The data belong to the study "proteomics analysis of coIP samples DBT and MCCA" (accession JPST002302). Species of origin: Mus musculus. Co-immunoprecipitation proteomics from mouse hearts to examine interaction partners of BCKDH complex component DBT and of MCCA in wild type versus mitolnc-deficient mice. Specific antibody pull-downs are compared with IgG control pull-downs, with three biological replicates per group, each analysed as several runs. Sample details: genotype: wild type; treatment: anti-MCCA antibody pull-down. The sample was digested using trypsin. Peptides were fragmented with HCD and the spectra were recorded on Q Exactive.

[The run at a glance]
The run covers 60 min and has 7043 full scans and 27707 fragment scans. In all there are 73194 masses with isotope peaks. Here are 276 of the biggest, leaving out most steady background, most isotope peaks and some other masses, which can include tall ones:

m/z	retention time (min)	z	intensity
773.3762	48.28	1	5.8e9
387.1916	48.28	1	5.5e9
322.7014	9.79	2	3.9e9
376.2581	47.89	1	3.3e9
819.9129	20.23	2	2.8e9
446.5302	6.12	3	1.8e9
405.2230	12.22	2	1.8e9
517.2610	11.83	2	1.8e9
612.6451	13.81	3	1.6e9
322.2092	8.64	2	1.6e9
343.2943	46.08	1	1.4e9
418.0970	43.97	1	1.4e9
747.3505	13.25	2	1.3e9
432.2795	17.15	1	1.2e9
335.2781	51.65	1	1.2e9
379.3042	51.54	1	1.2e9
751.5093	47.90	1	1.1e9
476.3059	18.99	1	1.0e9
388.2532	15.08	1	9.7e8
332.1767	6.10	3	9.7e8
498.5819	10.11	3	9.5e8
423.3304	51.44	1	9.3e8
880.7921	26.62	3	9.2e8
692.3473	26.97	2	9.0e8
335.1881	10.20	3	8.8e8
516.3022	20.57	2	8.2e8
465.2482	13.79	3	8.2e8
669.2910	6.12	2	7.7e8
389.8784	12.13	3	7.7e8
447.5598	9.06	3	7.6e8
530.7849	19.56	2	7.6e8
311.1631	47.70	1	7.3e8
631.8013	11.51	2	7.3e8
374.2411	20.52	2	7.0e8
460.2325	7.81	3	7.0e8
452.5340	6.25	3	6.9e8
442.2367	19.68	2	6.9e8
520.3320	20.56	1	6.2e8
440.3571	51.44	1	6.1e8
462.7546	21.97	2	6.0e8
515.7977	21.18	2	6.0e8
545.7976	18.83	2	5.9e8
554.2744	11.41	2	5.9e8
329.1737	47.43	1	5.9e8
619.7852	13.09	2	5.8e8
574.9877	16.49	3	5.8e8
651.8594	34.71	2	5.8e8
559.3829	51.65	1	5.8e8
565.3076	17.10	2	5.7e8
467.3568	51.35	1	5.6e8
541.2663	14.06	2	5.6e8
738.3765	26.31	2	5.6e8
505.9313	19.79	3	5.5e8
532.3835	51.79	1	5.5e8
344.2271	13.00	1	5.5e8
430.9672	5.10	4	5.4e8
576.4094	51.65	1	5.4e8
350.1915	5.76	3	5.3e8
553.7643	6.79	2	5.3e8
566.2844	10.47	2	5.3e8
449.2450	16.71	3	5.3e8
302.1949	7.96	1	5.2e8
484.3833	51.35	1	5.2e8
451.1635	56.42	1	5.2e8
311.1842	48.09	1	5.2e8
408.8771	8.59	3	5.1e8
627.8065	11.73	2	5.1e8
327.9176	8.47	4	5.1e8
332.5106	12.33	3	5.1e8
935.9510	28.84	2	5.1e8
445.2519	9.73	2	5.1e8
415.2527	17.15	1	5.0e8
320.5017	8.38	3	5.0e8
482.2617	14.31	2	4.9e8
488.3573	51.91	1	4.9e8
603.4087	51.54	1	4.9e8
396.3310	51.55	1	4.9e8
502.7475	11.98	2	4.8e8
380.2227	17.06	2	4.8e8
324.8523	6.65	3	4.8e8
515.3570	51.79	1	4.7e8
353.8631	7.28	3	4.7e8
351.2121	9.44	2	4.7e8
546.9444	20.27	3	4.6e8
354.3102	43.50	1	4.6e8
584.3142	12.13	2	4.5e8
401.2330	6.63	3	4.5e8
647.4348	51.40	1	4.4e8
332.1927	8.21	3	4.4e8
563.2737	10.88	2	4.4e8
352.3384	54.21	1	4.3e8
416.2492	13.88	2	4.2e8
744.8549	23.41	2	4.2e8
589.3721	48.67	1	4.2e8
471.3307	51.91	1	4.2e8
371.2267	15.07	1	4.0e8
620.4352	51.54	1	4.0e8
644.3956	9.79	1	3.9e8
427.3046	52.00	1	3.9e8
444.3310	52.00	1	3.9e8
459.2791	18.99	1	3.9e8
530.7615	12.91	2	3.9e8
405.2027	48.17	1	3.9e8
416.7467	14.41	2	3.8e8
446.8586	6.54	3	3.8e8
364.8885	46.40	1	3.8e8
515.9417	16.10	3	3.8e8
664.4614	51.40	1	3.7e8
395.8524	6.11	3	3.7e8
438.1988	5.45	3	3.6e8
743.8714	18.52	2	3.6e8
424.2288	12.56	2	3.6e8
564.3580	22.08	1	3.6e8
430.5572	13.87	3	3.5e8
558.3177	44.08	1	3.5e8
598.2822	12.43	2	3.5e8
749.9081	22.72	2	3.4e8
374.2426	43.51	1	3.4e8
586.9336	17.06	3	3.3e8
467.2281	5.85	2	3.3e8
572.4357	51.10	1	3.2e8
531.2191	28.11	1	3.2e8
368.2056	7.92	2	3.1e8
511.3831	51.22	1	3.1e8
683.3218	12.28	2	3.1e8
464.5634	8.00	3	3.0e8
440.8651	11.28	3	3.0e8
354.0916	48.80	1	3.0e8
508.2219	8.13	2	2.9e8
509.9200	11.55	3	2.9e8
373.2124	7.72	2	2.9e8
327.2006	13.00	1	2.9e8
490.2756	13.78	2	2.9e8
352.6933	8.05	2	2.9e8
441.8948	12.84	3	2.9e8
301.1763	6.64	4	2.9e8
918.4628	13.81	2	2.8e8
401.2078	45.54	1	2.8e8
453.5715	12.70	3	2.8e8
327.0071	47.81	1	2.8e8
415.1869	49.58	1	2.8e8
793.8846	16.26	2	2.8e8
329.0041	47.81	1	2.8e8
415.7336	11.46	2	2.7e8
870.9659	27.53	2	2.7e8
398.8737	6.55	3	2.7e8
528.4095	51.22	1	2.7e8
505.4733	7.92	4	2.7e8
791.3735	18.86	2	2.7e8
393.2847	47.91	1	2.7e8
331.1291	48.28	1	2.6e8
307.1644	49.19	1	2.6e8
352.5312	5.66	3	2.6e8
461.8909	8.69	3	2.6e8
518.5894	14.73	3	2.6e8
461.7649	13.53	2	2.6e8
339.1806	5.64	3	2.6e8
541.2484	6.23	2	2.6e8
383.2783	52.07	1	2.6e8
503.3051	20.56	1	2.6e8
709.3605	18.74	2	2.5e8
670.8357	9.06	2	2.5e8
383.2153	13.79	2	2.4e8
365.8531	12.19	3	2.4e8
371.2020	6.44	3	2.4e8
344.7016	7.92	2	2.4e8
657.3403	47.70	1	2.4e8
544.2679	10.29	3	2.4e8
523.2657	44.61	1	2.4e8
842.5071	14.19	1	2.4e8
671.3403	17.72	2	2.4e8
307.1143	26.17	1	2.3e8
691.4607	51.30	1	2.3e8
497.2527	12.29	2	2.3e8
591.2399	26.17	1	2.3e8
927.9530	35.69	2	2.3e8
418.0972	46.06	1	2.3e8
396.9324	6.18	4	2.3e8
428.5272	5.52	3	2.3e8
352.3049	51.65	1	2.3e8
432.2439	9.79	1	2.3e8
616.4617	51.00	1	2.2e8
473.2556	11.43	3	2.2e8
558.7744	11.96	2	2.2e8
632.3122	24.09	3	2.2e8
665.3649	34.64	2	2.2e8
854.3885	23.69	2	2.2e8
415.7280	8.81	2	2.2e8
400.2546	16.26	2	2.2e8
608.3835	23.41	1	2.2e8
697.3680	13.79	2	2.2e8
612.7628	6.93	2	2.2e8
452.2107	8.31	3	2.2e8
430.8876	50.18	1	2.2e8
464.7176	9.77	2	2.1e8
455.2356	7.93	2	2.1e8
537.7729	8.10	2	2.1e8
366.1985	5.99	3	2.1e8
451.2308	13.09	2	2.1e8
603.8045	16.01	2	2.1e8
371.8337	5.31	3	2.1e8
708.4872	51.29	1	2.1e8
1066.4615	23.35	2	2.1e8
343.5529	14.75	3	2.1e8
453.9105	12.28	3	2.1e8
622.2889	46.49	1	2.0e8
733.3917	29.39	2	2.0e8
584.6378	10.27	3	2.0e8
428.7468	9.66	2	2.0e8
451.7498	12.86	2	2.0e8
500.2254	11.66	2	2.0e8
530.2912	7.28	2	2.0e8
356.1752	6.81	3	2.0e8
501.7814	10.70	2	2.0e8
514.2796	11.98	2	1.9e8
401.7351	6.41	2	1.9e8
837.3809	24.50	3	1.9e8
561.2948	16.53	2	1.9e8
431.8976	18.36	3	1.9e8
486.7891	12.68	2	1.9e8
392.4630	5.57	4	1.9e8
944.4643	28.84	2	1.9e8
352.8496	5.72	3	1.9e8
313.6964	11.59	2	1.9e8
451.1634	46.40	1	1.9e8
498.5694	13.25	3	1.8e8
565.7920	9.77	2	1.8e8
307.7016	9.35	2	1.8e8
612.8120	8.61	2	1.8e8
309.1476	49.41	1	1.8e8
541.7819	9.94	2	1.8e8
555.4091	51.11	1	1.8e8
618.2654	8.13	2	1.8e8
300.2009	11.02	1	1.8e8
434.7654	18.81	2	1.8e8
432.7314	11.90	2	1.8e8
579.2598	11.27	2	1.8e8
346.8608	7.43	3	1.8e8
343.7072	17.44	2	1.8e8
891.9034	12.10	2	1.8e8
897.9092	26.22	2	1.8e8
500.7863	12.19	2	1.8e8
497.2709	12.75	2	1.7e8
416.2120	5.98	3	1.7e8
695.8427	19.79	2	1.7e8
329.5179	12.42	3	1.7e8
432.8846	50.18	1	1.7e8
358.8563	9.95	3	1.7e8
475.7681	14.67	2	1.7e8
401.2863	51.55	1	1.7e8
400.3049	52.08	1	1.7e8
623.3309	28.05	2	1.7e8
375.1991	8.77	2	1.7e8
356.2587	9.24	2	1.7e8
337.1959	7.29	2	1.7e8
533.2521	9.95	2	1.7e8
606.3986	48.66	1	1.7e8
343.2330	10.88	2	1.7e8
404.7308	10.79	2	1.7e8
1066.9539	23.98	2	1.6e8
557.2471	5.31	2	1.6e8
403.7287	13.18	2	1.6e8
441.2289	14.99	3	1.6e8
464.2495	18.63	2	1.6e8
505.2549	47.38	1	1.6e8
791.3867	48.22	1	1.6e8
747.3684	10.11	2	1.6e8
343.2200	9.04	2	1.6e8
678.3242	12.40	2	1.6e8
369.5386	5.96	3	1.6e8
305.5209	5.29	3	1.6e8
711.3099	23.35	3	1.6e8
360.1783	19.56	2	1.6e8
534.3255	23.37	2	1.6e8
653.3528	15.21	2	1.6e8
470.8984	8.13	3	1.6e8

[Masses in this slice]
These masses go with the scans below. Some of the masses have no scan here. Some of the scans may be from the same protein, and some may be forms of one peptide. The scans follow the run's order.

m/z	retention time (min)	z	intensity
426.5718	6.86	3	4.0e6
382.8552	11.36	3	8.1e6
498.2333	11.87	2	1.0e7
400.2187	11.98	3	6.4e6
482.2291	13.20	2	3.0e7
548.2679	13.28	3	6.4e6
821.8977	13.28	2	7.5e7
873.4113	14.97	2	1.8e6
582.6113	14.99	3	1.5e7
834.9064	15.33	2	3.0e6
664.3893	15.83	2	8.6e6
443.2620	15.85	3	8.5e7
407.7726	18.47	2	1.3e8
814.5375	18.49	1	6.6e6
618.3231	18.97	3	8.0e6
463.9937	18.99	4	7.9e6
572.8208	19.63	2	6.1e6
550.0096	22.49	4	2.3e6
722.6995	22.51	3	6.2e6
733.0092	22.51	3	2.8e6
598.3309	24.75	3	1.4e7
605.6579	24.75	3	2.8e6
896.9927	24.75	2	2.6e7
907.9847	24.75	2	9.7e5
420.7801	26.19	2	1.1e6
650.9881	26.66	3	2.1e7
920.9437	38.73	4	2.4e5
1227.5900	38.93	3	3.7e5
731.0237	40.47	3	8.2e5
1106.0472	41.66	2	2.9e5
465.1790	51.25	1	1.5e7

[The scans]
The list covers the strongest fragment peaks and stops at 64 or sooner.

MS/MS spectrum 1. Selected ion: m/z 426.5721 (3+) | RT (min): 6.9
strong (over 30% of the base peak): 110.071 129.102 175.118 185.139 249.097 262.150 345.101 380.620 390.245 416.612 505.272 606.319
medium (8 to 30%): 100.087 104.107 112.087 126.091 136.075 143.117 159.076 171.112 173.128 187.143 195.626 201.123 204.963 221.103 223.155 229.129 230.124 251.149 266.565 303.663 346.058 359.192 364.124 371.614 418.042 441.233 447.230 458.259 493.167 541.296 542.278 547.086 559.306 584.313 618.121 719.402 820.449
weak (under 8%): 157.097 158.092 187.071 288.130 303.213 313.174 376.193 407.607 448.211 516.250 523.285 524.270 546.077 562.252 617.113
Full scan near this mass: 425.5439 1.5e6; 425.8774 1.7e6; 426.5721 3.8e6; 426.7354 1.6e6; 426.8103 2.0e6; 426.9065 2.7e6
Rank 1: [Acetyl]-KSTVTITDSKR
Conf.: medium
Identified fragments:
* 112.087 = immonium R-NH3
* 143.117 = a1
* 158.092 = y1-NH3
* 171.112 = b1
* 175.118 = y1
* 195.626 = y3++
* 303.213 = y2
* 303.663 = y5++
* 359.192 = b3
* 390.245 = y3
* 441.233 = b4-NH3
* 458.259 = b4
* 505.272 = y4
* 541.296 = b5-H2O
* 542.278 = b5-NH3
* 559.306 = b5
* 606.319 = y5
* 719.402 = y6
* 820.449 = y7

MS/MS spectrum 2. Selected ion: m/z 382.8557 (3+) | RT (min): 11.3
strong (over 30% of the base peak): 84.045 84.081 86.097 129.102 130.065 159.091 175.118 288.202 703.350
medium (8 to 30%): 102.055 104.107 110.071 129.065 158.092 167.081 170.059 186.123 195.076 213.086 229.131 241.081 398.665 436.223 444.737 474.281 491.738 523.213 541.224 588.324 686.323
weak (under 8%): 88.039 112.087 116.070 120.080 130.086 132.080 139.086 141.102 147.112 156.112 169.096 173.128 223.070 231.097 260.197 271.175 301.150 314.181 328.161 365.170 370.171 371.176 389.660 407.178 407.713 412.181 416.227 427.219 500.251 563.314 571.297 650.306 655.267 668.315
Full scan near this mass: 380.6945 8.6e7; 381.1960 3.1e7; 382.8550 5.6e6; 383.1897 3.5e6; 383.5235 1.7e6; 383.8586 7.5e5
Rank 1: EEGKDNWIR
Conf.: high
Identified fragments:
* 84.045 = immonium E-H2O
* 84.081 = immonium K-NH3
* 86.097 = immonium L/I
* 88.039 = immonium D
* 102.055 = a1
* 112.087 = immonium R-NH3
* 158.092 = y1-NH3
* 159.091 = immonium W
* 175.118 = y1
* 186.123 = int GK
* 229.131 = y3-NH3++
* 231.097 = a2
* 241.081 = b2-H2O
* 271.175 = y2-NH3
* 288.202 = y2
* 301.150 = int GKD
* 407.713 = y6-NH3++
* 416.227 = y6++
* 436.223 = y7-NH3++
* 444.737 = y7++
* 474.281 = y3
* 500.251 = y8-H2O++
* 541.224 = b5-H2O
* 571.297 = y4-NH3
* 588.324 = y4
* 655.267 = b6-H2O
* 686.323 = y5-NH3
* 703.350 = y5

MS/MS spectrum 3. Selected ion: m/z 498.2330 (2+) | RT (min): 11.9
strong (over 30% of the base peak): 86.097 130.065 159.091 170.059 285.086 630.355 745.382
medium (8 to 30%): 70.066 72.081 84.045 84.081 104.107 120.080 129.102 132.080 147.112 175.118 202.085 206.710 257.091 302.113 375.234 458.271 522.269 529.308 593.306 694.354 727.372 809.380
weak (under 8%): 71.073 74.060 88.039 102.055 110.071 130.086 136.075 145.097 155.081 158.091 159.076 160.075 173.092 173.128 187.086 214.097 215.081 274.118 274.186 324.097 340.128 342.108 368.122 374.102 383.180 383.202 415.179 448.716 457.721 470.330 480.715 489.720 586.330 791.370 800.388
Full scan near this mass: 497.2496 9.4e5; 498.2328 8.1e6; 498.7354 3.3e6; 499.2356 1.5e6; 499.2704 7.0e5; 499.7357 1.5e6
Rank 1: WDTAM[Oxidation]TVR
Conf.: high
Identified fragments:
* 72.081 = immonium V
* 74.060 = immonium T
* 88.039 = immonium D
* 158.091 = y1-NH3
* 159.091 = immonium W
* 175.118 = y1
* 274.118 = a2
* 274.186 = y2
* 302.113 = b2
* 375.234 = y3
* 458.271 = y4-CH4SO
* 489.720 = p-NH3++
* 522.269 = y4
* 529.308 = y5-CH4SO
* 593.306 = y5
* 630.355 = y6-CH4SO
* 694.354 = y6
* 745.382 = y7-CH4SO
* 791.370 = y7-H2O
* 809.380 = y7

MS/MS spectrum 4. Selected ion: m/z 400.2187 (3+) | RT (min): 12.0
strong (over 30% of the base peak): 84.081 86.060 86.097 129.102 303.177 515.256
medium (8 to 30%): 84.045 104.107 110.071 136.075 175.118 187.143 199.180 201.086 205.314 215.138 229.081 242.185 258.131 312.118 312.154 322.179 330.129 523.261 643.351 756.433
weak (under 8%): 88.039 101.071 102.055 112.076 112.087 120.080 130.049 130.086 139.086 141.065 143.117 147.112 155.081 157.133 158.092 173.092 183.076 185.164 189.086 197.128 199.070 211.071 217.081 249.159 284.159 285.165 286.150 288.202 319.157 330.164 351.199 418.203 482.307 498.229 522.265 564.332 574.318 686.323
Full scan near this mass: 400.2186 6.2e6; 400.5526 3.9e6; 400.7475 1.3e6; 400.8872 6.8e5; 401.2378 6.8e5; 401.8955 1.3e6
Rank 1: [Acetyl]-ADTLLKPDQR
Conf.: medium
Identified fragments:
* 84.045 = immonium Q-NH3
* 84.081 = immonium K-NH3
* 86.060 = a1
* 86.097 = immonium L/I
* 88.039 = immonium D
* 101.071 = immonium Q
* 112.087 = immonium R-NH3
* 158.092 = y1-NH3
* 175.118 = y1
* 187.143 = int TL-CO
* 189.086 = int DT-CO
* 197.128 = int TL-H2O
* 199.070 = int DT-H2O
* 201.086 = a2
* 211.071 = b2-H2O
* 215.138 = int TL
* 217.081 = int DT
* 229.081 = b2
* 242.185 = int LK
* 258.131 = y4++
* 285.165 = y2-H2O
* 286.150 = y2-NH3
* 303.177 = y2
* 312.118 = b3-H2O
* 312.154 = int DTL-H2O
* 322.179 = y5++
* 330.129 = b3
* 330.164 = int DTL
* 418.203 = y3
* 498.229 = y4-NH3
* 515.256 = y4
* 643.351 = y5
* 756.433 = y6

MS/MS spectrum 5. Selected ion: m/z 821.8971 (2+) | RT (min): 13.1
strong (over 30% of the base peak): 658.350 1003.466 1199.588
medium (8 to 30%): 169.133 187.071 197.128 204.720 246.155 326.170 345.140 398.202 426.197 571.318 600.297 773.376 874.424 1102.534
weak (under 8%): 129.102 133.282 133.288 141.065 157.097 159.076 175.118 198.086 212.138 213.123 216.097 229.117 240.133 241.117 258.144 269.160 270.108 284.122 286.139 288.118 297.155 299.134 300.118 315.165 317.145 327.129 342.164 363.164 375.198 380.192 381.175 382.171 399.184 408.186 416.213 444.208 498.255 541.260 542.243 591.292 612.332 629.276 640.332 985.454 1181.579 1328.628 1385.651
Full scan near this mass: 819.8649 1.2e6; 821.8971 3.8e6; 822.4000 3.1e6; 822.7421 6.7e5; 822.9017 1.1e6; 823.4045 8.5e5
Rank 1: VGTGEPVETDSPVEAR
Conf.: high
Identified fragments:
* 129.102 = a2
* 141.065 = int GT-H2O
* 157.097 = b2
* 159.076 = int GT
* 169.133 = int PV-CO
* 175.118 = y1
* 187.071 = int GE
* 197.128 = int PV
* 198.086 = int GTG-H2O
* 216.097 = int GTG
* 229.117 = int VE
* 240.133 = b3-H2O
* 246.155 = y2
* 258.144 = b3
* 270.108 = int TGE-H2O
* 284.122 = int GEP
* 288.118 = int TGE
* 297.155 = b4-H2O
* 300.118 = int DSP
* 315.165 = b4
* 326.170 = int EPV
* 345.140 = int GTGE
* 375.198 = y3
* 399.184 = int DSPV
* 416.213 = a5
* 426.197 = b5-H2O
* 444.208 = b5
* 541.260 = b6
* 542.243 = int PVETD
* 571.318 = y5
* 591.292 = y11-H2O++
* 600.297 = y11++
* 612.332 = a7
* 629.276 = int PVETDS
* 640.332 = b7
* 658.350 = y6
* 773.376 = y7
* 874.424 = y8
* 1003.466 = y9
* 1102.534 = y10
* 1181.579 = y11-H2O
* 1199.588 = y11
* 1328.628 = y12
* 1385.651 = y13

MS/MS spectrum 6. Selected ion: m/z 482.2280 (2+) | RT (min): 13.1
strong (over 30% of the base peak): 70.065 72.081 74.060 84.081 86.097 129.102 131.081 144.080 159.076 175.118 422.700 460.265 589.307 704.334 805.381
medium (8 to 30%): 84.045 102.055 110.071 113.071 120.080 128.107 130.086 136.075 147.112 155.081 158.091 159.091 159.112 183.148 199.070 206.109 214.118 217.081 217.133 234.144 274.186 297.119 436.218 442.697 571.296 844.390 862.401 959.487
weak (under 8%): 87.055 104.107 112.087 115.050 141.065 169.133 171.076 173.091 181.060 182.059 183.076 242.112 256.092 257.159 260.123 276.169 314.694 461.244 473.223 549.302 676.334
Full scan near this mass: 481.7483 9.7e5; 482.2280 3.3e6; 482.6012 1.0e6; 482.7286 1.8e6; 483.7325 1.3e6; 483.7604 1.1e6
Rank 1: TGTDEWVR
Conf.: high
Identified fragments:
* 72.081 = immonium V
* 74.060 = a1
* 84.045 = immonium E-H2O
* 102.055 = immonium E
* 112.087 = immonium R-NH3
* 131.081 = a2
* 141.065 = b2-H2O
* 158.091 = y1-NH3
* 159.076 = b2
* 159.091 = immonium W
* 175.118 = y1
* 199.070 = int TD-H2O
* 217.081 = int TD
* 242.112 = b3-H2O
* 257.159 = y2-NH3
* 260.123 = b3
* 274.186 = y2
* 422.700 = y7-H2O++
* 460.265 = y3
* 473.223 = p-H2O++
* 571.296 = y4-H2O
* 589.307 = y4
* 704.334 = y5
* 805.381 = y6
* 844.390 = y7-H2O
* 862.401 = y7

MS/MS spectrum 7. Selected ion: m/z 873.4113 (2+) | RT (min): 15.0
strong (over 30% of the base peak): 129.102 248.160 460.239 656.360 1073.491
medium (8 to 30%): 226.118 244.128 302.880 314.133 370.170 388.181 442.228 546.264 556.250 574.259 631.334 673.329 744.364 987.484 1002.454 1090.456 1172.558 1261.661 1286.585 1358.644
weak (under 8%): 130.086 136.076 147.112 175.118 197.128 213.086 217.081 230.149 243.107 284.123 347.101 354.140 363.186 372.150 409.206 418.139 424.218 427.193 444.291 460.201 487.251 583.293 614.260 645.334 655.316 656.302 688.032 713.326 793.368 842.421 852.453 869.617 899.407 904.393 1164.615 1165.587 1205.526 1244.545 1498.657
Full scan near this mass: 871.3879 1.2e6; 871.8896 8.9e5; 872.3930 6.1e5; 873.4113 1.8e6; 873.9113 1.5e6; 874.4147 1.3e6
Rank 1: GSDKWVAC[Carbamidomethyl]GEPVPDTK
Conf.: high
Identified fragments:
* 129.102 = y1-H2O
* 130.086 = y1-NH3
* 147.112 = y1
* 197.128 = int PV
* 213.086 = int PD
* 217.081 = int DT
* 230.149 = y2-H2O
* 244.128 = int DK
* 248.160 = y2
* 284.123 = int GEP
* 314.133 = int PDT
* 347.101 = int C[Carbamidomethyl]GE
* 363.186 = y3
* 370.170 = b4-H2O
* 388.181 = b4
* 409.206 = int PVPD
* 418.139 = int AC[Carbamidomethyl]GE
* 442.228 = y4-H2O
* 460.239 = y4
* 546.264 = a5
* 556.250 = b5-H2O
* 574.259 = b5
* 645.334 = a6
* 655.316 = b6-H2O
* 656.302 = b6-NH3
* 656.360 = y6
* 673.329 = b6
* 744.364 = b7
* 842.421 = y8
* 904.393 = b8
* 1002.454 = y9
* 1073.491 = y10
* 1090.456 = b10
* 1172.558 = y11
* 1286.585 = b12
* 1358.644 = y12
* 1498.657 = b14

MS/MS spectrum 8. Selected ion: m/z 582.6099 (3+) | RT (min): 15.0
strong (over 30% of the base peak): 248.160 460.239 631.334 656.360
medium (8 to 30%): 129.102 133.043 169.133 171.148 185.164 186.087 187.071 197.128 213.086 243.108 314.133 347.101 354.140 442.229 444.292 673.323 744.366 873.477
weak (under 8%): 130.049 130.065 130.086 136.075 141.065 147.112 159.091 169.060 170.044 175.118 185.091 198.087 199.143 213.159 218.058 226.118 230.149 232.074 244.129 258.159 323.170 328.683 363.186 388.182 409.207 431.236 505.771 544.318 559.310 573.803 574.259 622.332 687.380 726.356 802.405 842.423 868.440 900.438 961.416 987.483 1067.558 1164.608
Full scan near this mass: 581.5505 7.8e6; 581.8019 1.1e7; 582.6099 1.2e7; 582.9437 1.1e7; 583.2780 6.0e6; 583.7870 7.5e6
The same neutral mass as scan 7, at another charge and at about the same time. Recurring here: that scan's b6, b7, y1, y2, y3, y4, y6 and y8.
Rank 1: GSDKWVAC[Carbamidomethyl]GEPVPDTK
Conf.: high
Identified fragments:
* 129.102 = y1-H2O
* 130.086 = y1-NH3
* 133.043 = immonium C(cam)
* 147.112 = y1
* 159.091 = immonium W
* 169.133 = int PV-CO
* 185.091 = int PD-CO
* 197.128 = int PV
* 213.086 = int PD
* 218.058 = int C[Carbamidomethyl]G
* 230.149 = y2-H2O
* 232.074 = int AC[Carbamidomethyl]
* 244.129 = int DK
* 248.160 = y2
* 314.133 = int PDT
* 328.683 = y6++
* 347.101 = int C[Carbamidomethyl]GE
* 363.186 = y3
* 388.182 = b4
* 409.207 = int PVPD
* 442.229 = y4-H2O
* 460.239 = y4
* 559.310 = y5
* 574.259 = b5
* 656.360 = y6
* 673.323 = b6
* 726.356 = b7-H2O
* 744.366 = b7
* 842.423 = y8
* 961.416 = b9
Probably co-isolated: EGGQLPPGHSVQDGVLR (3+), giving y1 175.118, b2 187.071, y4 444.292, y6 687.380, y8 873.477, y10 1067.558, y11 1164.608

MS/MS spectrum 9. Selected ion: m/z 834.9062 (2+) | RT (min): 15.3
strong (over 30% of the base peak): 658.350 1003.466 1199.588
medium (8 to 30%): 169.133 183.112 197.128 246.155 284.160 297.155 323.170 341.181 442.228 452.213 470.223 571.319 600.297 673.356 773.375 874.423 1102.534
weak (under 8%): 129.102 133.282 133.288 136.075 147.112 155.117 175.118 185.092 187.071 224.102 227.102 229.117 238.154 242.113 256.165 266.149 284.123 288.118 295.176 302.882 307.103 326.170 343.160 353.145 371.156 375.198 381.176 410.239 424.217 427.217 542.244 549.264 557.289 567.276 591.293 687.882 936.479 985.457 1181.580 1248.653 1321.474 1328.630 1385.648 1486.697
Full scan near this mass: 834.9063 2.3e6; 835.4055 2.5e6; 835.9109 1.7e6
Relative to scan 5, the neutral mass is about 26.02 Da heavier. Shared peaks include that scan's y7, y8, y9, y10, y11, y11++, y12 and y13. Moved by the same mass: scan 5's b2 to 183.112, b3 to 284.160, b4 to 341.181, b5 to 470.223, b6 to 567.276.
Rank 1: [Delta:H(2)C(2)]-VGTGEPVETDSPVEAR
Conf.: medium
Identified fragments:
* 155.117 = a2
* 169.133 = int PV-CO
* 175.118 = y1
* 183.112 = b2
* 185.092 = int SP
* 187.071 = int GE
* 197.128 = int PV
* 227.102 = int EP
* 229.117 = int VE
* 246.155 = y2
* 256.165 = a3
* 266.149 = b3-H2O
* 284.123 = int GEP
* 284.160 = b3
* 288.118 = int TGE
* 323.170 = b4-H2O
* 326.170 = int EPV
* 341.181 = b4
* 375.198 = y3
* 427.217 = int PVET
* 442.228 = a5
* 452.213 = b5-H2O
* 470.223 = b5
* 542.244 = int PVETD
* 549.264 = b6-H2O
* 567.276 = b6
* 571.319 = y5
* 591.293 = y11-H2O++
* 600.297 = y11++
* 658.350 = y6
* 773.375 = y7
* 874.423 = y8
* 985.457 = y9-H2O
* 1003.466 = y9
* 1102.534 = y10
* 1181.580 = y11-H2O
* 1199.588 = y11
* 1328.630 = y12
* 1385.648 = y13
* 1486.697 = y14

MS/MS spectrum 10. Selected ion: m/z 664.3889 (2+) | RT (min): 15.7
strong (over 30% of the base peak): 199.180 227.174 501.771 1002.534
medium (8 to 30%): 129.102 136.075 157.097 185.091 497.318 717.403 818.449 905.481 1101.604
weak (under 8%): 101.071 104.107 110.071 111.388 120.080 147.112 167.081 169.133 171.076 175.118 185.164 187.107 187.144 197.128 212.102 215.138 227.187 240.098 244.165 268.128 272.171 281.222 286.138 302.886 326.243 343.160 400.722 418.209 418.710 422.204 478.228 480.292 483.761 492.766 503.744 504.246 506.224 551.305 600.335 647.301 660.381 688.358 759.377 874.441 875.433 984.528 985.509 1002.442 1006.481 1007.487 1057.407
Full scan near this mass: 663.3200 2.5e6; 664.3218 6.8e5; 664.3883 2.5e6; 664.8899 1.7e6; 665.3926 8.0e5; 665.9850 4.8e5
Rank 1: ILVPSTGYPRPK
Conf.: high
Identified fragments:
* 129.102 = y1-H2O
* 136.075 = immonium Y
* 147.112 = y1
* 157.097 = int PS-CO
* 167.081 = int PS-H2O
* 169.133 = int VP-CO
* 185.091 = int PS
* 197.128 = int VP
* 199.180 = a2
* 227.174 = b2
* 244.165 = y2
* 268.128 = int PST-H2O
* 286.138 = int PST
* 326.243 = b3
* 343.160 = int PSTG
* 400.722 = y7-H2O++
* 480.292 = y4-NH3
* 492.766 = y9-H2O++
* 497.318 = y4
* 501.771 = y9++
* 506.224 = int PSTGY
* 551.305 = y10++
* 660.381 = y5
* 717.403 = y6
* 818.449 = y7
* 905.481 = y8
* 984.528 = y9-H2O
* 985.509 = y9-NH3
* 1002.534 = y9
* 1101.604 = y10

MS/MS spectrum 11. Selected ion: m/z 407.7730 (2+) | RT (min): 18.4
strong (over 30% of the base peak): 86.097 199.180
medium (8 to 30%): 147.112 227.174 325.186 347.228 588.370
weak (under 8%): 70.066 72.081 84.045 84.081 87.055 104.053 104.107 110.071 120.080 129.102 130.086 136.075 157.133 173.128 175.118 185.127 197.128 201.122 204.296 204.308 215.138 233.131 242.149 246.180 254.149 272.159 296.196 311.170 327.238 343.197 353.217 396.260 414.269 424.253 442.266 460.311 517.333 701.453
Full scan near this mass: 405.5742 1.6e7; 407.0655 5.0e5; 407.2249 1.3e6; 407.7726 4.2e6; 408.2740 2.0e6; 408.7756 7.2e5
Rank 1: LLAGITVK
Conf.: high
Identified fragments:
* 72.081 = immonium V
* 84.081 = immonium K-NH3
* 86.097 = immonium L/I
* 129.102 = y1-H2O
* 130.086 = y1-NH3
* 147.112 = y1
* 157.133 = int LA-CO
* 173.128 = int TV-CO
* 185.127 = int LA
* 197.128 = int IT-H2O
* 199.180 = a2
* 201.122 = int TV
* 215.138 = int IT
* 227.174 = b2
* 242.149 = int LAG
* 246.180 = y2
* 254.149 = int GIT-H2O
* 272.159 = int GIT
* 343.197 = int AGIT
* 347.228 = y3
* 460.311 = y4
* 517.333 = y5
* 588.370 = y6
* 701.453 = y7

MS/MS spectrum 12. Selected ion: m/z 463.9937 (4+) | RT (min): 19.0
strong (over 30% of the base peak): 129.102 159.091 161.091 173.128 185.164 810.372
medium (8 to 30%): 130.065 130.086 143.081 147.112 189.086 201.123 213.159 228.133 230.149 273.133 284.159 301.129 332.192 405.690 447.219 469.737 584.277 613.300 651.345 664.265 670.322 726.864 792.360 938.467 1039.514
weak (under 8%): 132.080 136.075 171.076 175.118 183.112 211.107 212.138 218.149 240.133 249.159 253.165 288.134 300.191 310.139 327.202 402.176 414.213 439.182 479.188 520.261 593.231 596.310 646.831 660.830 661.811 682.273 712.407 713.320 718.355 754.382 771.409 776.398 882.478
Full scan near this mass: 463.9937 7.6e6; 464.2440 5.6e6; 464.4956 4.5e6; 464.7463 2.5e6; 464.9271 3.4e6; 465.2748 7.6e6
Rank 1: TSLVLNWTKPEHDGGAK
Conf.: high
Identified fragments:
* 129.102 = y1-H2O
* 130.086 = y1-NH3
* 147.112 = y1
* 159.091 = immonium W
* 161.091 = a2
* 171.076 = b2-H2O
* 185.164 = int LV-CO
* 189.086 = b2
* 201.123 = y2-NH3
* 212.138 = int TK-H2O
* 213.159 = int LV
* 218.149 = y2
* 228.133 = int LN
* 230.149 = int TK
* 273.133 = int NW-CO
* 284.159 = b3-H2O
* 288.134 = int WT
* 300.191 = int SLV
* 301.129 = int NW
* 327.202 = int VLN
* 332.192 = y4
* 402.176 = int NWT
* 405.690 = y8++
* 414.213 = int LNW
* 447.219 = y5
* 469.737 = y9++
* 479.188 = int PEHD
* 520.261 = y10++
* 584.277 = y6
* 593.231 = int PEHDGG
* 613.300 = y11++
* 661.811 = y12-NH3++
* 670.322 = y12++
* 713.320 = y7
* 718.355 = y13-NH3++
* 726.864 = y13++
* 776.398 = y14++
* 792.360 = y8-H2O
* 810.372 = y8
* 938.467 = y9
* 1039.514 = y10

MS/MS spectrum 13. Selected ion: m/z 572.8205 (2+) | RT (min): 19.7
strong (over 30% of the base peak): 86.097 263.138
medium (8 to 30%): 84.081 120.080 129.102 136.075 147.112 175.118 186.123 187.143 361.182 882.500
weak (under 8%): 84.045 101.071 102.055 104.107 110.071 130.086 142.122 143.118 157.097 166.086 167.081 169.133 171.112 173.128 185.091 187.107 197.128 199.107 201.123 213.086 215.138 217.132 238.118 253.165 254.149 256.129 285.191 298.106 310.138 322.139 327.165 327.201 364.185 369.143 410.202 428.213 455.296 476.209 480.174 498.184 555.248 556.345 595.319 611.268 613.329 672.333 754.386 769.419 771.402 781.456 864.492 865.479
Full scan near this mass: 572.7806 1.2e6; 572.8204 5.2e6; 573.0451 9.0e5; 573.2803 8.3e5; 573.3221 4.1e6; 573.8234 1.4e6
Rank 1: IGVGKPSAATPF
Conf.: high
Identified fragments:
* 84.081 = immonium K-NH3
* 86.097 = immonium L/I
* 120.080 = immonium F
* 129.102 = int GV-CO
* 143.118 = a2
* 157.097 = int GV
* 166.086 = y1
* 167.081 = int PS-H2O
* 171.112 = b2
* 185.091 = int PS
* 186.123 = int GK
* 199.107 = int TP
* 238.118 = int PSA-H2O
* 256.129 = int PSA
* 263.138 = y2
* 285.191 = int VGK
* 327.165 = int PSAA
* 327.201 = b4
* 364.185 = y3
* 428.213 = int PSAAT
* 455.296 = b5
* 672.333 = y7-H2O
* 781.456 = b9
* 864.492 = b10-H2O
* 865.479 = b10-NH3
* 882.500 = b10

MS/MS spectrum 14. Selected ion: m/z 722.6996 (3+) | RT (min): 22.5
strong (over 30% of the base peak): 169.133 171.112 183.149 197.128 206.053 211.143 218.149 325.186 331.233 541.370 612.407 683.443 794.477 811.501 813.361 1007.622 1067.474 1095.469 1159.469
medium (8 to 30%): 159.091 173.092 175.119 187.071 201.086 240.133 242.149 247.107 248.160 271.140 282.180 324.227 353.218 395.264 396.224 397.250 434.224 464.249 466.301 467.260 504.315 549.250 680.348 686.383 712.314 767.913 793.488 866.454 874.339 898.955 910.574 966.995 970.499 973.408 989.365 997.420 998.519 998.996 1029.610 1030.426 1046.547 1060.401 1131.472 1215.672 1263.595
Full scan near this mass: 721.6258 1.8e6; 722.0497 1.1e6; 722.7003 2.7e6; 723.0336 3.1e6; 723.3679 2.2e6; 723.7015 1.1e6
Rank 1: none found

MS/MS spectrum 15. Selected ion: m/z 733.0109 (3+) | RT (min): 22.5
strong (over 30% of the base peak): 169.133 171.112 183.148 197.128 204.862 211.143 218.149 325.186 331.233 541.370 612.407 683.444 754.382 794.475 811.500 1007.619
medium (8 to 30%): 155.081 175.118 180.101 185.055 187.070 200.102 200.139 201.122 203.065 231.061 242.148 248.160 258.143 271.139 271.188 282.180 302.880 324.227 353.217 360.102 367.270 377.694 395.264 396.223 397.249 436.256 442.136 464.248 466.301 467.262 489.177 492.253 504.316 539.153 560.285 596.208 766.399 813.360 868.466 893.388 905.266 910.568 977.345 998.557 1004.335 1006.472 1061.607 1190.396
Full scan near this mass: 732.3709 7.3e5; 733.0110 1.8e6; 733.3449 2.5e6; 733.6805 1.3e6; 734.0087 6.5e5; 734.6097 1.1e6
Rank 1: VAAENM[Oxidation]YGVGEPVQAAPIIAK with an iron(III) ion in place of three protons (+52.911 Da) (unlocalised)
Conf.: fairly high
Identified fragments:
* 169.133 = int PV-CO
* 171.112 = b2
* 183.148 = int PI-CO
* 187.070 = int GE
* 197.128 = int PV
* 200.102 = int QA
* 200.139 = y2-H2O
* 201.122 = y2-NH3
* 211.143 = int PI
* 218.149 = y2
* 242.148 = b3
* 271.139 = int QAA
* 271.188 = y5++
* 282.180 = int API
* 324.227 = int PII
* 325.186 = int PVQ
* 331.233 = y3
* 353.217 = int AAPI
* 395.264 = int APII
* 396.223 = int PVQA
* 467.262 = int PVQAA
* 504.316 = y10++
* 541.370 = y5
* 612.407 = y6
* 683.444 = y7
* 794.475 = y8-NH3
* 811.500 = y8
* 905.266 = b8
* 910.568 = y9
* 1004.335 = b9
* 1007.619 = y10
* 1190.396 = b11

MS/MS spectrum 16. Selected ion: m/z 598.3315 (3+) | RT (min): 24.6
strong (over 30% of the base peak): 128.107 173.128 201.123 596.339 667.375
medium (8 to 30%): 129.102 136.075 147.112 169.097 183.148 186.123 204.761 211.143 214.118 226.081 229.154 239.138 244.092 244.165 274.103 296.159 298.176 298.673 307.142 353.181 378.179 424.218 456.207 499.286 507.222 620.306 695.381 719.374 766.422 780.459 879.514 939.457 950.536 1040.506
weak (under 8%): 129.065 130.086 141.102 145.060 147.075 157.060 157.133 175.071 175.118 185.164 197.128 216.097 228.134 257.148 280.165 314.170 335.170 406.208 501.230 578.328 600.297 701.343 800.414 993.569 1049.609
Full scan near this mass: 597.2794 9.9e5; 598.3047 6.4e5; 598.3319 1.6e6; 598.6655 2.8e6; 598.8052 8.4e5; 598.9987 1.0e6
Rank 1: SISGEINVNVIAPPSAPK
Conf.: high
Identified fragments:
* 129.102 = y1-H2O
* 130.086 = y1-NH3
* 141.102 = int AP-CO
* 145.060 = int SG
* 147.112 = y1
* 169.097 = int AP
* 173.128 = a2
* 186.123 = int NV-CO
* 201.123 = b2
* 214.118 = int NV
* 228.134 = int IN
* 244.165 = y2
* 274.103 = int SGE
* 298.176 = y3-NH3
* 298.673 = y6++
* 353.181 = int APPS
* 456.207 = b5-H2O
* 499.286 = y5
* 578.328 = y6-H2O
* 596.339 = y6
* 667.375 = y7
* 701.343 = b7
* 780.459 = y8
* 800.414 = b8
* 993.569 = y10

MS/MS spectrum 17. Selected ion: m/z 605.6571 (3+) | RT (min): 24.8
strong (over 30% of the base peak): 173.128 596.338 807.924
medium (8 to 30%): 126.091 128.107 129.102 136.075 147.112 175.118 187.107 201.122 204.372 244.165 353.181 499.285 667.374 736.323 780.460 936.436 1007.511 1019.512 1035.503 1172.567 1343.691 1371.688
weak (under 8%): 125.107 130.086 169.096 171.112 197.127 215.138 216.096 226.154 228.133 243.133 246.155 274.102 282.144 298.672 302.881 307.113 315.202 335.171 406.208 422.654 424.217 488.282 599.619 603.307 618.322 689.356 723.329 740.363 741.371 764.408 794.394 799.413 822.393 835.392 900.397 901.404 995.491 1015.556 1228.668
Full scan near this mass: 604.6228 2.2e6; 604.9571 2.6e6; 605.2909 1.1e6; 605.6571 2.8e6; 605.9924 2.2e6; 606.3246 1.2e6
Against scan 16, the neutral mass is about 21.98 Da heavier. The peaks in common include scan 16's b2, y1, y2, y5, y6, y6++, y7 and y8. Moved by the same mass: that scan's b7 to 723.329, b8 to 822.393.
Rank 1: SISGEINVNVIAPPSAPK and a sodium ion in place of a proton (+21.982 Da), position not fixed by the fragments
Conf.: fairly high
Identified fragments:
* 129.102 = y1-H2O
* 130.086 = y1-NH3
* 147.112 = y1
* 169.096 = int AP
* 173.128 = a2
* 201.122 = b2
* 226.154 = y2-H2O
* 228.133 = int IN
* 244.165 = y2
* 282.144 = int PPS
* 298.672 = y6++
* 315.202 = y3
* 353.181 = int APPS
* 488.282 = y10-H2O++
* 499.285 = y5
* 596.338 = y6
* 667.374 = y7
* 723.329 = b7
* 764.408 = y15++
* 780.460 = y8
* 794.394 = a8
* 799.413 = y16-NH3++
* 807.924 = y16++
* 822.393 = b8
* 936.436 = b9
* 1007.511 = a10
* 1035.503 = b10

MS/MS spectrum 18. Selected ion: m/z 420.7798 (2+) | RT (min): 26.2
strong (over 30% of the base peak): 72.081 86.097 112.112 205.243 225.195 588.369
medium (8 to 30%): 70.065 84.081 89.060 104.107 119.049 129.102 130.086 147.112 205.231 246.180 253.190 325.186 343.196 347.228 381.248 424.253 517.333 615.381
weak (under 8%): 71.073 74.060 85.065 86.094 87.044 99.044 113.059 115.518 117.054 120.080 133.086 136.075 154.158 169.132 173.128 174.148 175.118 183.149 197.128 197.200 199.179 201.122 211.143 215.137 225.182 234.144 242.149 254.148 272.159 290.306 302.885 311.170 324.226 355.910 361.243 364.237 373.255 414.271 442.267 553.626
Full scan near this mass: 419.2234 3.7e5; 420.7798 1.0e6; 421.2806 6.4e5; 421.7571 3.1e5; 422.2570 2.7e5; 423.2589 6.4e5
Relative to scan 11, the neutral mass is about 26.01 Da heavier. Shared peaks include that scan's y1, y2, y3, y5 and y6. Shifted by that mass: scan 11's b2 to 253.190.
Rank 1: [Delta:H(2)C(2)]-LLAGITVK
Conf.: fairly high
Identified fragments:
* 72.081 = immonium V
* 74.060 = immonium T
* 84.081 = immonium K-NH3
* 86.097 = immonium L/I
* 112.112 = a1
* 129.102 = y1-H2O
* 130.086 = y1-NH3
* 147.112 = y1
* 173.128 = int TV-CO
* 197.128 = int IT-H2O
* 201.122 = int TV
* 215.137 = int IT
* 225.195 = a2
* 242.149 = int LAG
* 246.180 = y2
* 253.190 = b2
* 254.148 = int GIT-H2O
* 272.159 = int GIT
* 324.226 = b3
* 343.196 = int AGIT
* 347.228 = y3
* 381.248 = b4
* 517.333 = y5
* 588.369 = y6

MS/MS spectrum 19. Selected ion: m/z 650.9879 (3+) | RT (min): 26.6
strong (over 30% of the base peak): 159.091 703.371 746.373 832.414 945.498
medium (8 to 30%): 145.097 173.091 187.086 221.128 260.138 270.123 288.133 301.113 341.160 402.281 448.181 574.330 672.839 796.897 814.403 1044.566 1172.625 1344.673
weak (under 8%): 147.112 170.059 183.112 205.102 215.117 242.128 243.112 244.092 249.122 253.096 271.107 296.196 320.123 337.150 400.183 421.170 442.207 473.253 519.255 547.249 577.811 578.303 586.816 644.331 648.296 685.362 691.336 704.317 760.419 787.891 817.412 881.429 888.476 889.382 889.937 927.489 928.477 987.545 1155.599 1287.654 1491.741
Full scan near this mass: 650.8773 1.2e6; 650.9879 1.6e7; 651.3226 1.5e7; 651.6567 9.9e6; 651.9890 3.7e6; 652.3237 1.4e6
Rank 1: ATWTFGDQVLEEGDRVK
Conf.: high
Identified fragments:
* 145.097 = a2
* 147.112 = y1
* 159.091 = immonium W
* 173.091 = b2
* 221.128 = int TF-CO
* 244.092 = int DQ
* 249.122 = int TF
* 260.138 = int TW-CO
* 270.123 = int TW-H2O
* 288.133 = int TW
* 301.113 = int GDQ
* 320.123 = int FGD
* 341.160 = b3-H2O
* 400.183 = int GDQV
* 402.281 = y3
* 421.170 = int TFGD
* 442.207 = b4-H2O
* 448.181 = int FGDQ
* 473.253 = y8++
* 574.330 = y5
* 577.811 = y10-H2O++
* 578.303 = y10-NH3++
* 586.816 = y10++
* 644.331 = y11++
* 672.839 = y12++
* 685.362 = y6-H2O
* 703.371 = y6
* 746.373 = y13++
* 787.891 = y14-H2O++
* 796.897 = y14++
* 814.403 = y7-H2O
* 832.414 = y7
* 881.429 = y15-NH3++
* 889.382 = b8-H2O
* 889.937 = y15++
* 927.489 = y8-H2O
* 928.477 = y8-NH3
* 945.498 = y8
* 1044.566 = y9
* 1155.599 = y10-NH3
* 1172.625 = y10
* 1287.654 = y11
* 1344.673 = y12
* 1491.741 = y13

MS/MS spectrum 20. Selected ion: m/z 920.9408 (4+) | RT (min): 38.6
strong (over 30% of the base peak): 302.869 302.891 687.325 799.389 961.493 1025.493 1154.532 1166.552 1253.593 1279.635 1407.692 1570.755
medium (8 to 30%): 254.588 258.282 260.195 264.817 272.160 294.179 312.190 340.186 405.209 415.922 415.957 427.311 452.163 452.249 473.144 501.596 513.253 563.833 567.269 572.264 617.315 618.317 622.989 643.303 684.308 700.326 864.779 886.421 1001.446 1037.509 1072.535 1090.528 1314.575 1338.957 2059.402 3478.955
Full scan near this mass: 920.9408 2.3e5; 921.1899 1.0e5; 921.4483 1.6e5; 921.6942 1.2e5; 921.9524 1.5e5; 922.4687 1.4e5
Rank 1: VSAENAAGVSDPSEILGPLTADDAFVEPTM[Oxidation]DLSAFK
Conf.: fairly high
Identified fragments:
* 294.179 = y2
* 312.190 = int PLT
* 452.249 = y4
* 513.253 = y9++
* 572.264 = b6
* 643.303 = b7
* 700.326 = b8
* 799.389 = b9
* 886.421 = b10
* 961.493 = y9-CH4SO
* 1001.446 = b11
* 1025.493 = y9
* 1090.528 = y10-CH4SO
* 1154.532 = y10
* 1253.593 = y11
* 1314.575 = b14
Probably co-isolated: SAIYQLEEEYENLLK (2+), giving y2 260.195, b3 272.160, y8 1037.509, y9 1166.552, y10 1279.635, y11 1407.692, y12 1570.755

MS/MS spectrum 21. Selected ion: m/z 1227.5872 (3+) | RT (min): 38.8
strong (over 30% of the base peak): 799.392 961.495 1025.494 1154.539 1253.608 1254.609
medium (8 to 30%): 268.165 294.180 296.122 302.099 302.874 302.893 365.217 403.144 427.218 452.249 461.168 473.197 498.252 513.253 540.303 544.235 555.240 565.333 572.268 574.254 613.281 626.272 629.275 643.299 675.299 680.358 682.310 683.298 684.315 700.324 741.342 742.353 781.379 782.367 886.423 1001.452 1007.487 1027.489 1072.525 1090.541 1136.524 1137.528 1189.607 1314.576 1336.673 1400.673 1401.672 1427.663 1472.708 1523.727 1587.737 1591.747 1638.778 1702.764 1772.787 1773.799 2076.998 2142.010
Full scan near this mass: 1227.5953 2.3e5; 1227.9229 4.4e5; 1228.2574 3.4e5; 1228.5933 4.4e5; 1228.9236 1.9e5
Same neutral mass as scan 20, at another charge and at about the same time. Recurring here: that scan's b11, b14, y2, y4, y9, y9++, y10 and y11.
Rank 1: VSAENAAGVSDPSEILGPLTADDAFVEPTM[Oxidation]DLSAFK
Conf.: high
Identified fragments:
* 268.165 = int LGP
* 294.180 = y2
* 302.099 = int ADD
* 365.217 = y3
* 403.144 = int TADD
* 427.218 = int PSEI
* 452.249 = y4
* 461.168 = int PTM[Oxidation]D
* 498.252 = int PLTAD
* 513.253 = y9++
* 540.303 = int PSEIL
* 555.240 = b6-NH3
* 565.333 = y5
* 572.268 = b6
* 574.254 = int PTM[Oxidation]DL
* 613.281 = int PLTADD
* 626.272 = b7-NH3
* 643.299 = b7
* 680.358 = y6
* 682.310 = b8-H2O
* 683.298 = b8-NH3
* 700.324 = b8
* 781.379 = b9-H2O
* 782.367 = b9-NH3
* 799.392 = b9
* 886.423 = b10
* 961.495 = y9-CH4SO
* 1001.452 = b11
* 1007.487 = y9-H2O
* 1025.494 = y9
* 1090.541 = y10-CH4SO
* 1136.524 = y10-H2O
* 1137.528 = y10-H2O 13C
* 1154.539 = y10
* 1189.607 = y11-CH4SO
* 1253.608 = y11
* 1254.609 = y11 13C
* 1314.576 = b14
* 1336.673 = y12-CH4SO
* 1400.673 = y12
* 1401.672 = y12 13C
* 1427.663 = b15
* 1523.727 = b16-NH3
* 1638.778 = y32-H2O++
* 1772.787 = y16
* 1773.799 = y16 13C
* 2076.998 = b22-H2O

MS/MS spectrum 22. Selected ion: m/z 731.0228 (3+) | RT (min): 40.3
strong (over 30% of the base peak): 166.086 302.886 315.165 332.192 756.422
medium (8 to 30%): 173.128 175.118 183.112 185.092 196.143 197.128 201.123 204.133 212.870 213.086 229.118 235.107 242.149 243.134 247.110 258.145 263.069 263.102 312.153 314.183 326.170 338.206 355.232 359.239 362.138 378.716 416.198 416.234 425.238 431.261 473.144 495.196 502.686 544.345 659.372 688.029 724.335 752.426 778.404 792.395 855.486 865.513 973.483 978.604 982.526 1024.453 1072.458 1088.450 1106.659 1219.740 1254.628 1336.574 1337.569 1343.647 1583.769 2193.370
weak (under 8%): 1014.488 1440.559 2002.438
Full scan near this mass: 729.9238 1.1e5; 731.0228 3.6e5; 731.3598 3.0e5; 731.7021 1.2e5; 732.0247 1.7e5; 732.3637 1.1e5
Rank 1: VM[Oxidation]DFVTDLEFTVPDLVQGK with a sodium ion in place of a proton (+21.982 Da) (unlocalised)
Conf.: fairly high
Identified fragments:
* 183.112 = b2-CH4SO
* 204.133 = y2
* 247.110 = b2
* 312.153 = int VPD
* 314.183 = y3-H2O
* 315.165 = y3-NH3
* 326.170 = int PDL
* 332.192 = y3
* 362.138 = b3
* 378.716 = y7++
* 425.238 = int VPDL
* 431.261 = y4
* 544.345 = y5
* 659.372 = y6
* 756.422 = y7
* 792.395 = y14++
* 855.486 = y8
* 1024.453 = b9-CH4SO
* 1088.450 = b9
* 1254.628 = y11
* 1336.574 = b11
* 1337.569 = b11 13C
* 1583.769 = y14

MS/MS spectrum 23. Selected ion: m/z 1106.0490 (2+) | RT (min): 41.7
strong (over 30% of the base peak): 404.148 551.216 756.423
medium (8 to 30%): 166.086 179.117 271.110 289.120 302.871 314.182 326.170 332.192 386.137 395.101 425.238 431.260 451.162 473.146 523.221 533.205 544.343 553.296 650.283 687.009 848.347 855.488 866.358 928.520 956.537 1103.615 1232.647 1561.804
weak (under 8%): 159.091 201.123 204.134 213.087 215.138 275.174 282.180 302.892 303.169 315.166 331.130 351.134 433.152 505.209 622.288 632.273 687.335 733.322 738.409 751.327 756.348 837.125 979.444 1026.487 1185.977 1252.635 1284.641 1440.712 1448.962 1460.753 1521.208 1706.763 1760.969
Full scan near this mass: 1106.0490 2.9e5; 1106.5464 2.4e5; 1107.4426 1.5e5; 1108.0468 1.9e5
Against scan 22, the neutral mass is about 20.04 Da heavier. The peaks in common include scan 22's y2, y3, y4, y5, y7 and y8.
Rank 1: [Acetyl]-VM[Oxidation]DFVTDLEFTVPDLVQGK
Conf.: fairly high
Identified fragments:
* 201.123 = int VT
* 204.134 = y2
* 213.087 = int PD
* 271.110 = b2-H2O
* 289.120 = b2
* 314.182 = y3-H2O
* 315.166 = y3-NH3
* 326.170 = int PDL
* 332.192 = y3
* 386.137 = b3-H2O
* 404.148 = b3
* 425.238 = int VPDL
* 431.260 = y4
* 523.221 = a4
* 533.205 = b4-H2O
* 544.343 = y5
* 551.216 = b4
* 553.296 = int PDLVQ
* 622.288 = a5
* 632.273 = b5-H2O
* 650.283 = b5
* 687.335 = b6-CH4SO
* 733.322 = b6-H2O
* 738.409 = y7-H2O
* 751.327 = b6
* 756.423 = y7
* 848.347 = b7-H2O
* 855.488 = y8
* 866.358 = b7
* 956.537 = y9
* 979.444 = b8
* 1103.615 = y10
* 1232.647 = y11
* 1460.753 = y13
* 1561.804 = y14

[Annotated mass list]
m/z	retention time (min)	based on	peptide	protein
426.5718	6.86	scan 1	[Acetyl]-KSTVTITDSKR (uncertain)	Ttn, if the peptide is right
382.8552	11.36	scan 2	EEGKDNWIR	Ttn
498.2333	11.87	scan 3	WDTAM[Oxidation]TVR	Ttn
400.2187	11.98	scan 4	[Acetyl]-ADTLLKPDQR (uncertain)	Ttn, if the peptide is right
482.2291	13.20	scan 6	TGTDEWVR	Ttn
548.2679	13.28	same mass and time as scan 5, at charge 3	VGTGEPVETDSPVEAR	Ttn
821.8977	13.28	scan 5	VGTGEPVETDSPVEAR	Ttn
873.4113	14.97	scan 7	GSDKWVAC[Carbamidomethyl]GEPVPDTK	Ttn
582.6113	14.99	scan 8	GSDKWVAC[Carbamidomethyl]GEPVPDTK	Ttn
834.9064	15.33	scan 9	[Delta:H(2)C(2)]-VGTGEPVETDSPVEAR (uncertain)	Ttn, if the peptide is right
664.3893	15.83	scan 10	ILVPSTGYPRPK	Ttn
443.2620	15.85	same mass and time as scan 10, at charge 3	ILVPSTGYPRPK	Ttn
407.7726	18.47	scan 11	LLAGITVK	Ttn
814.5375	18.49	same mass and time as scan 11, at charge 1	LLAGITVK	Ttn
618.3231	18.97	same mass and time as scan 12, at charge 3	TSLVLNWTKPEHDGGAK	Ttn
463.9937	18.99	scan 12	TSLVLNWTKPEHDGGAK	Ttn
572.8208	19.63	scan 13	IGVGKPSAATPF	Ttn
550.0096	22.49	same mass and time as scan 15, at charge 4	VAAENM[Oxidation]YGVGEPVQAAPIIAK and an iron(III) ion in place of three protons (+52.911 Da), position not fixed by the fragments	Ttn
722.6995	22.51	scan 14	no label	-
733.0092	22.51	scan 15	VAAENM[Oxidation]YGVGEPVQAAPIIAK with an iron(III) ion in place of three protons (+52.911 Da); the site is not settled	Ttn
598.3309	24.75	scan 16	SISGEINVNVIAPPSAPK	Ttn
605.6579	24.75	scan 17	SISGEINVNVIAPPSAPK, carrying a sodium ion in place of a proton (+21.982 Da) at an undetermined site	Ttn
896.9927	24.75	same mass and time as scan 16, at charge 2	SISGEINVNVIAPPSAPK	Ttn
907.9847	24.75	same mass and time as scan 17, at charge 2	SISGEINVNVIAPPSAPK and a sodium ion in place of a proton (+21.982 Da), position not fixed by the fragments	Ttn
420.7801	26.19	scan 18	[Delta:H(2)C(2)]-LLAGITVK	Ttn
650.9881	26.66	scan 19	ATWTFGDQVLEEGDRVK	Ttn
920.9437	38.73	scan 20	VSAENAAGVSDPSEILGPLTADDAFVEPTM[Oxidation]DLSAFK	Ttn
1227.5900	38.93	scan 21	VSAENAAGVSDPSEILGPLTADDAFVEPTM[Oxidation]DLSAFK	Ttn
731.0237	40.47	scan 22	VM[Oxidation]DFVTDLEFTVPDLVQGK, carrying a sodium ion in place of a proton (+21.982 Da) at an undetermined site	Ttn
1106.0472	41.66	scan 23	[Acetyl]-VM[Oxidation]DFVTDLEFTVPDLVQGK	Ttn
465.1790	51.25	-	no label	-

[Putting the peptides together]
- Scans 2, 3, 5, 6, 7, 8, 10, 11, 12, 13, 15, 16, 17, 18, 19, 20, 21, 22 and 23: 14 peptides of Titin (Ttn, A2ASS6). These scans cover residues 14959-14974, 15026-15033, 15060-15071, 15121-15129, 15155-15190, 15203-15231, 15264-15281, 15326-15344, 15419-15434, 15485-15492, 15646-15666, 15787-15803 and 15814-15821 of its 35213 residues. Scans 1, 4 and 9 may belong here too.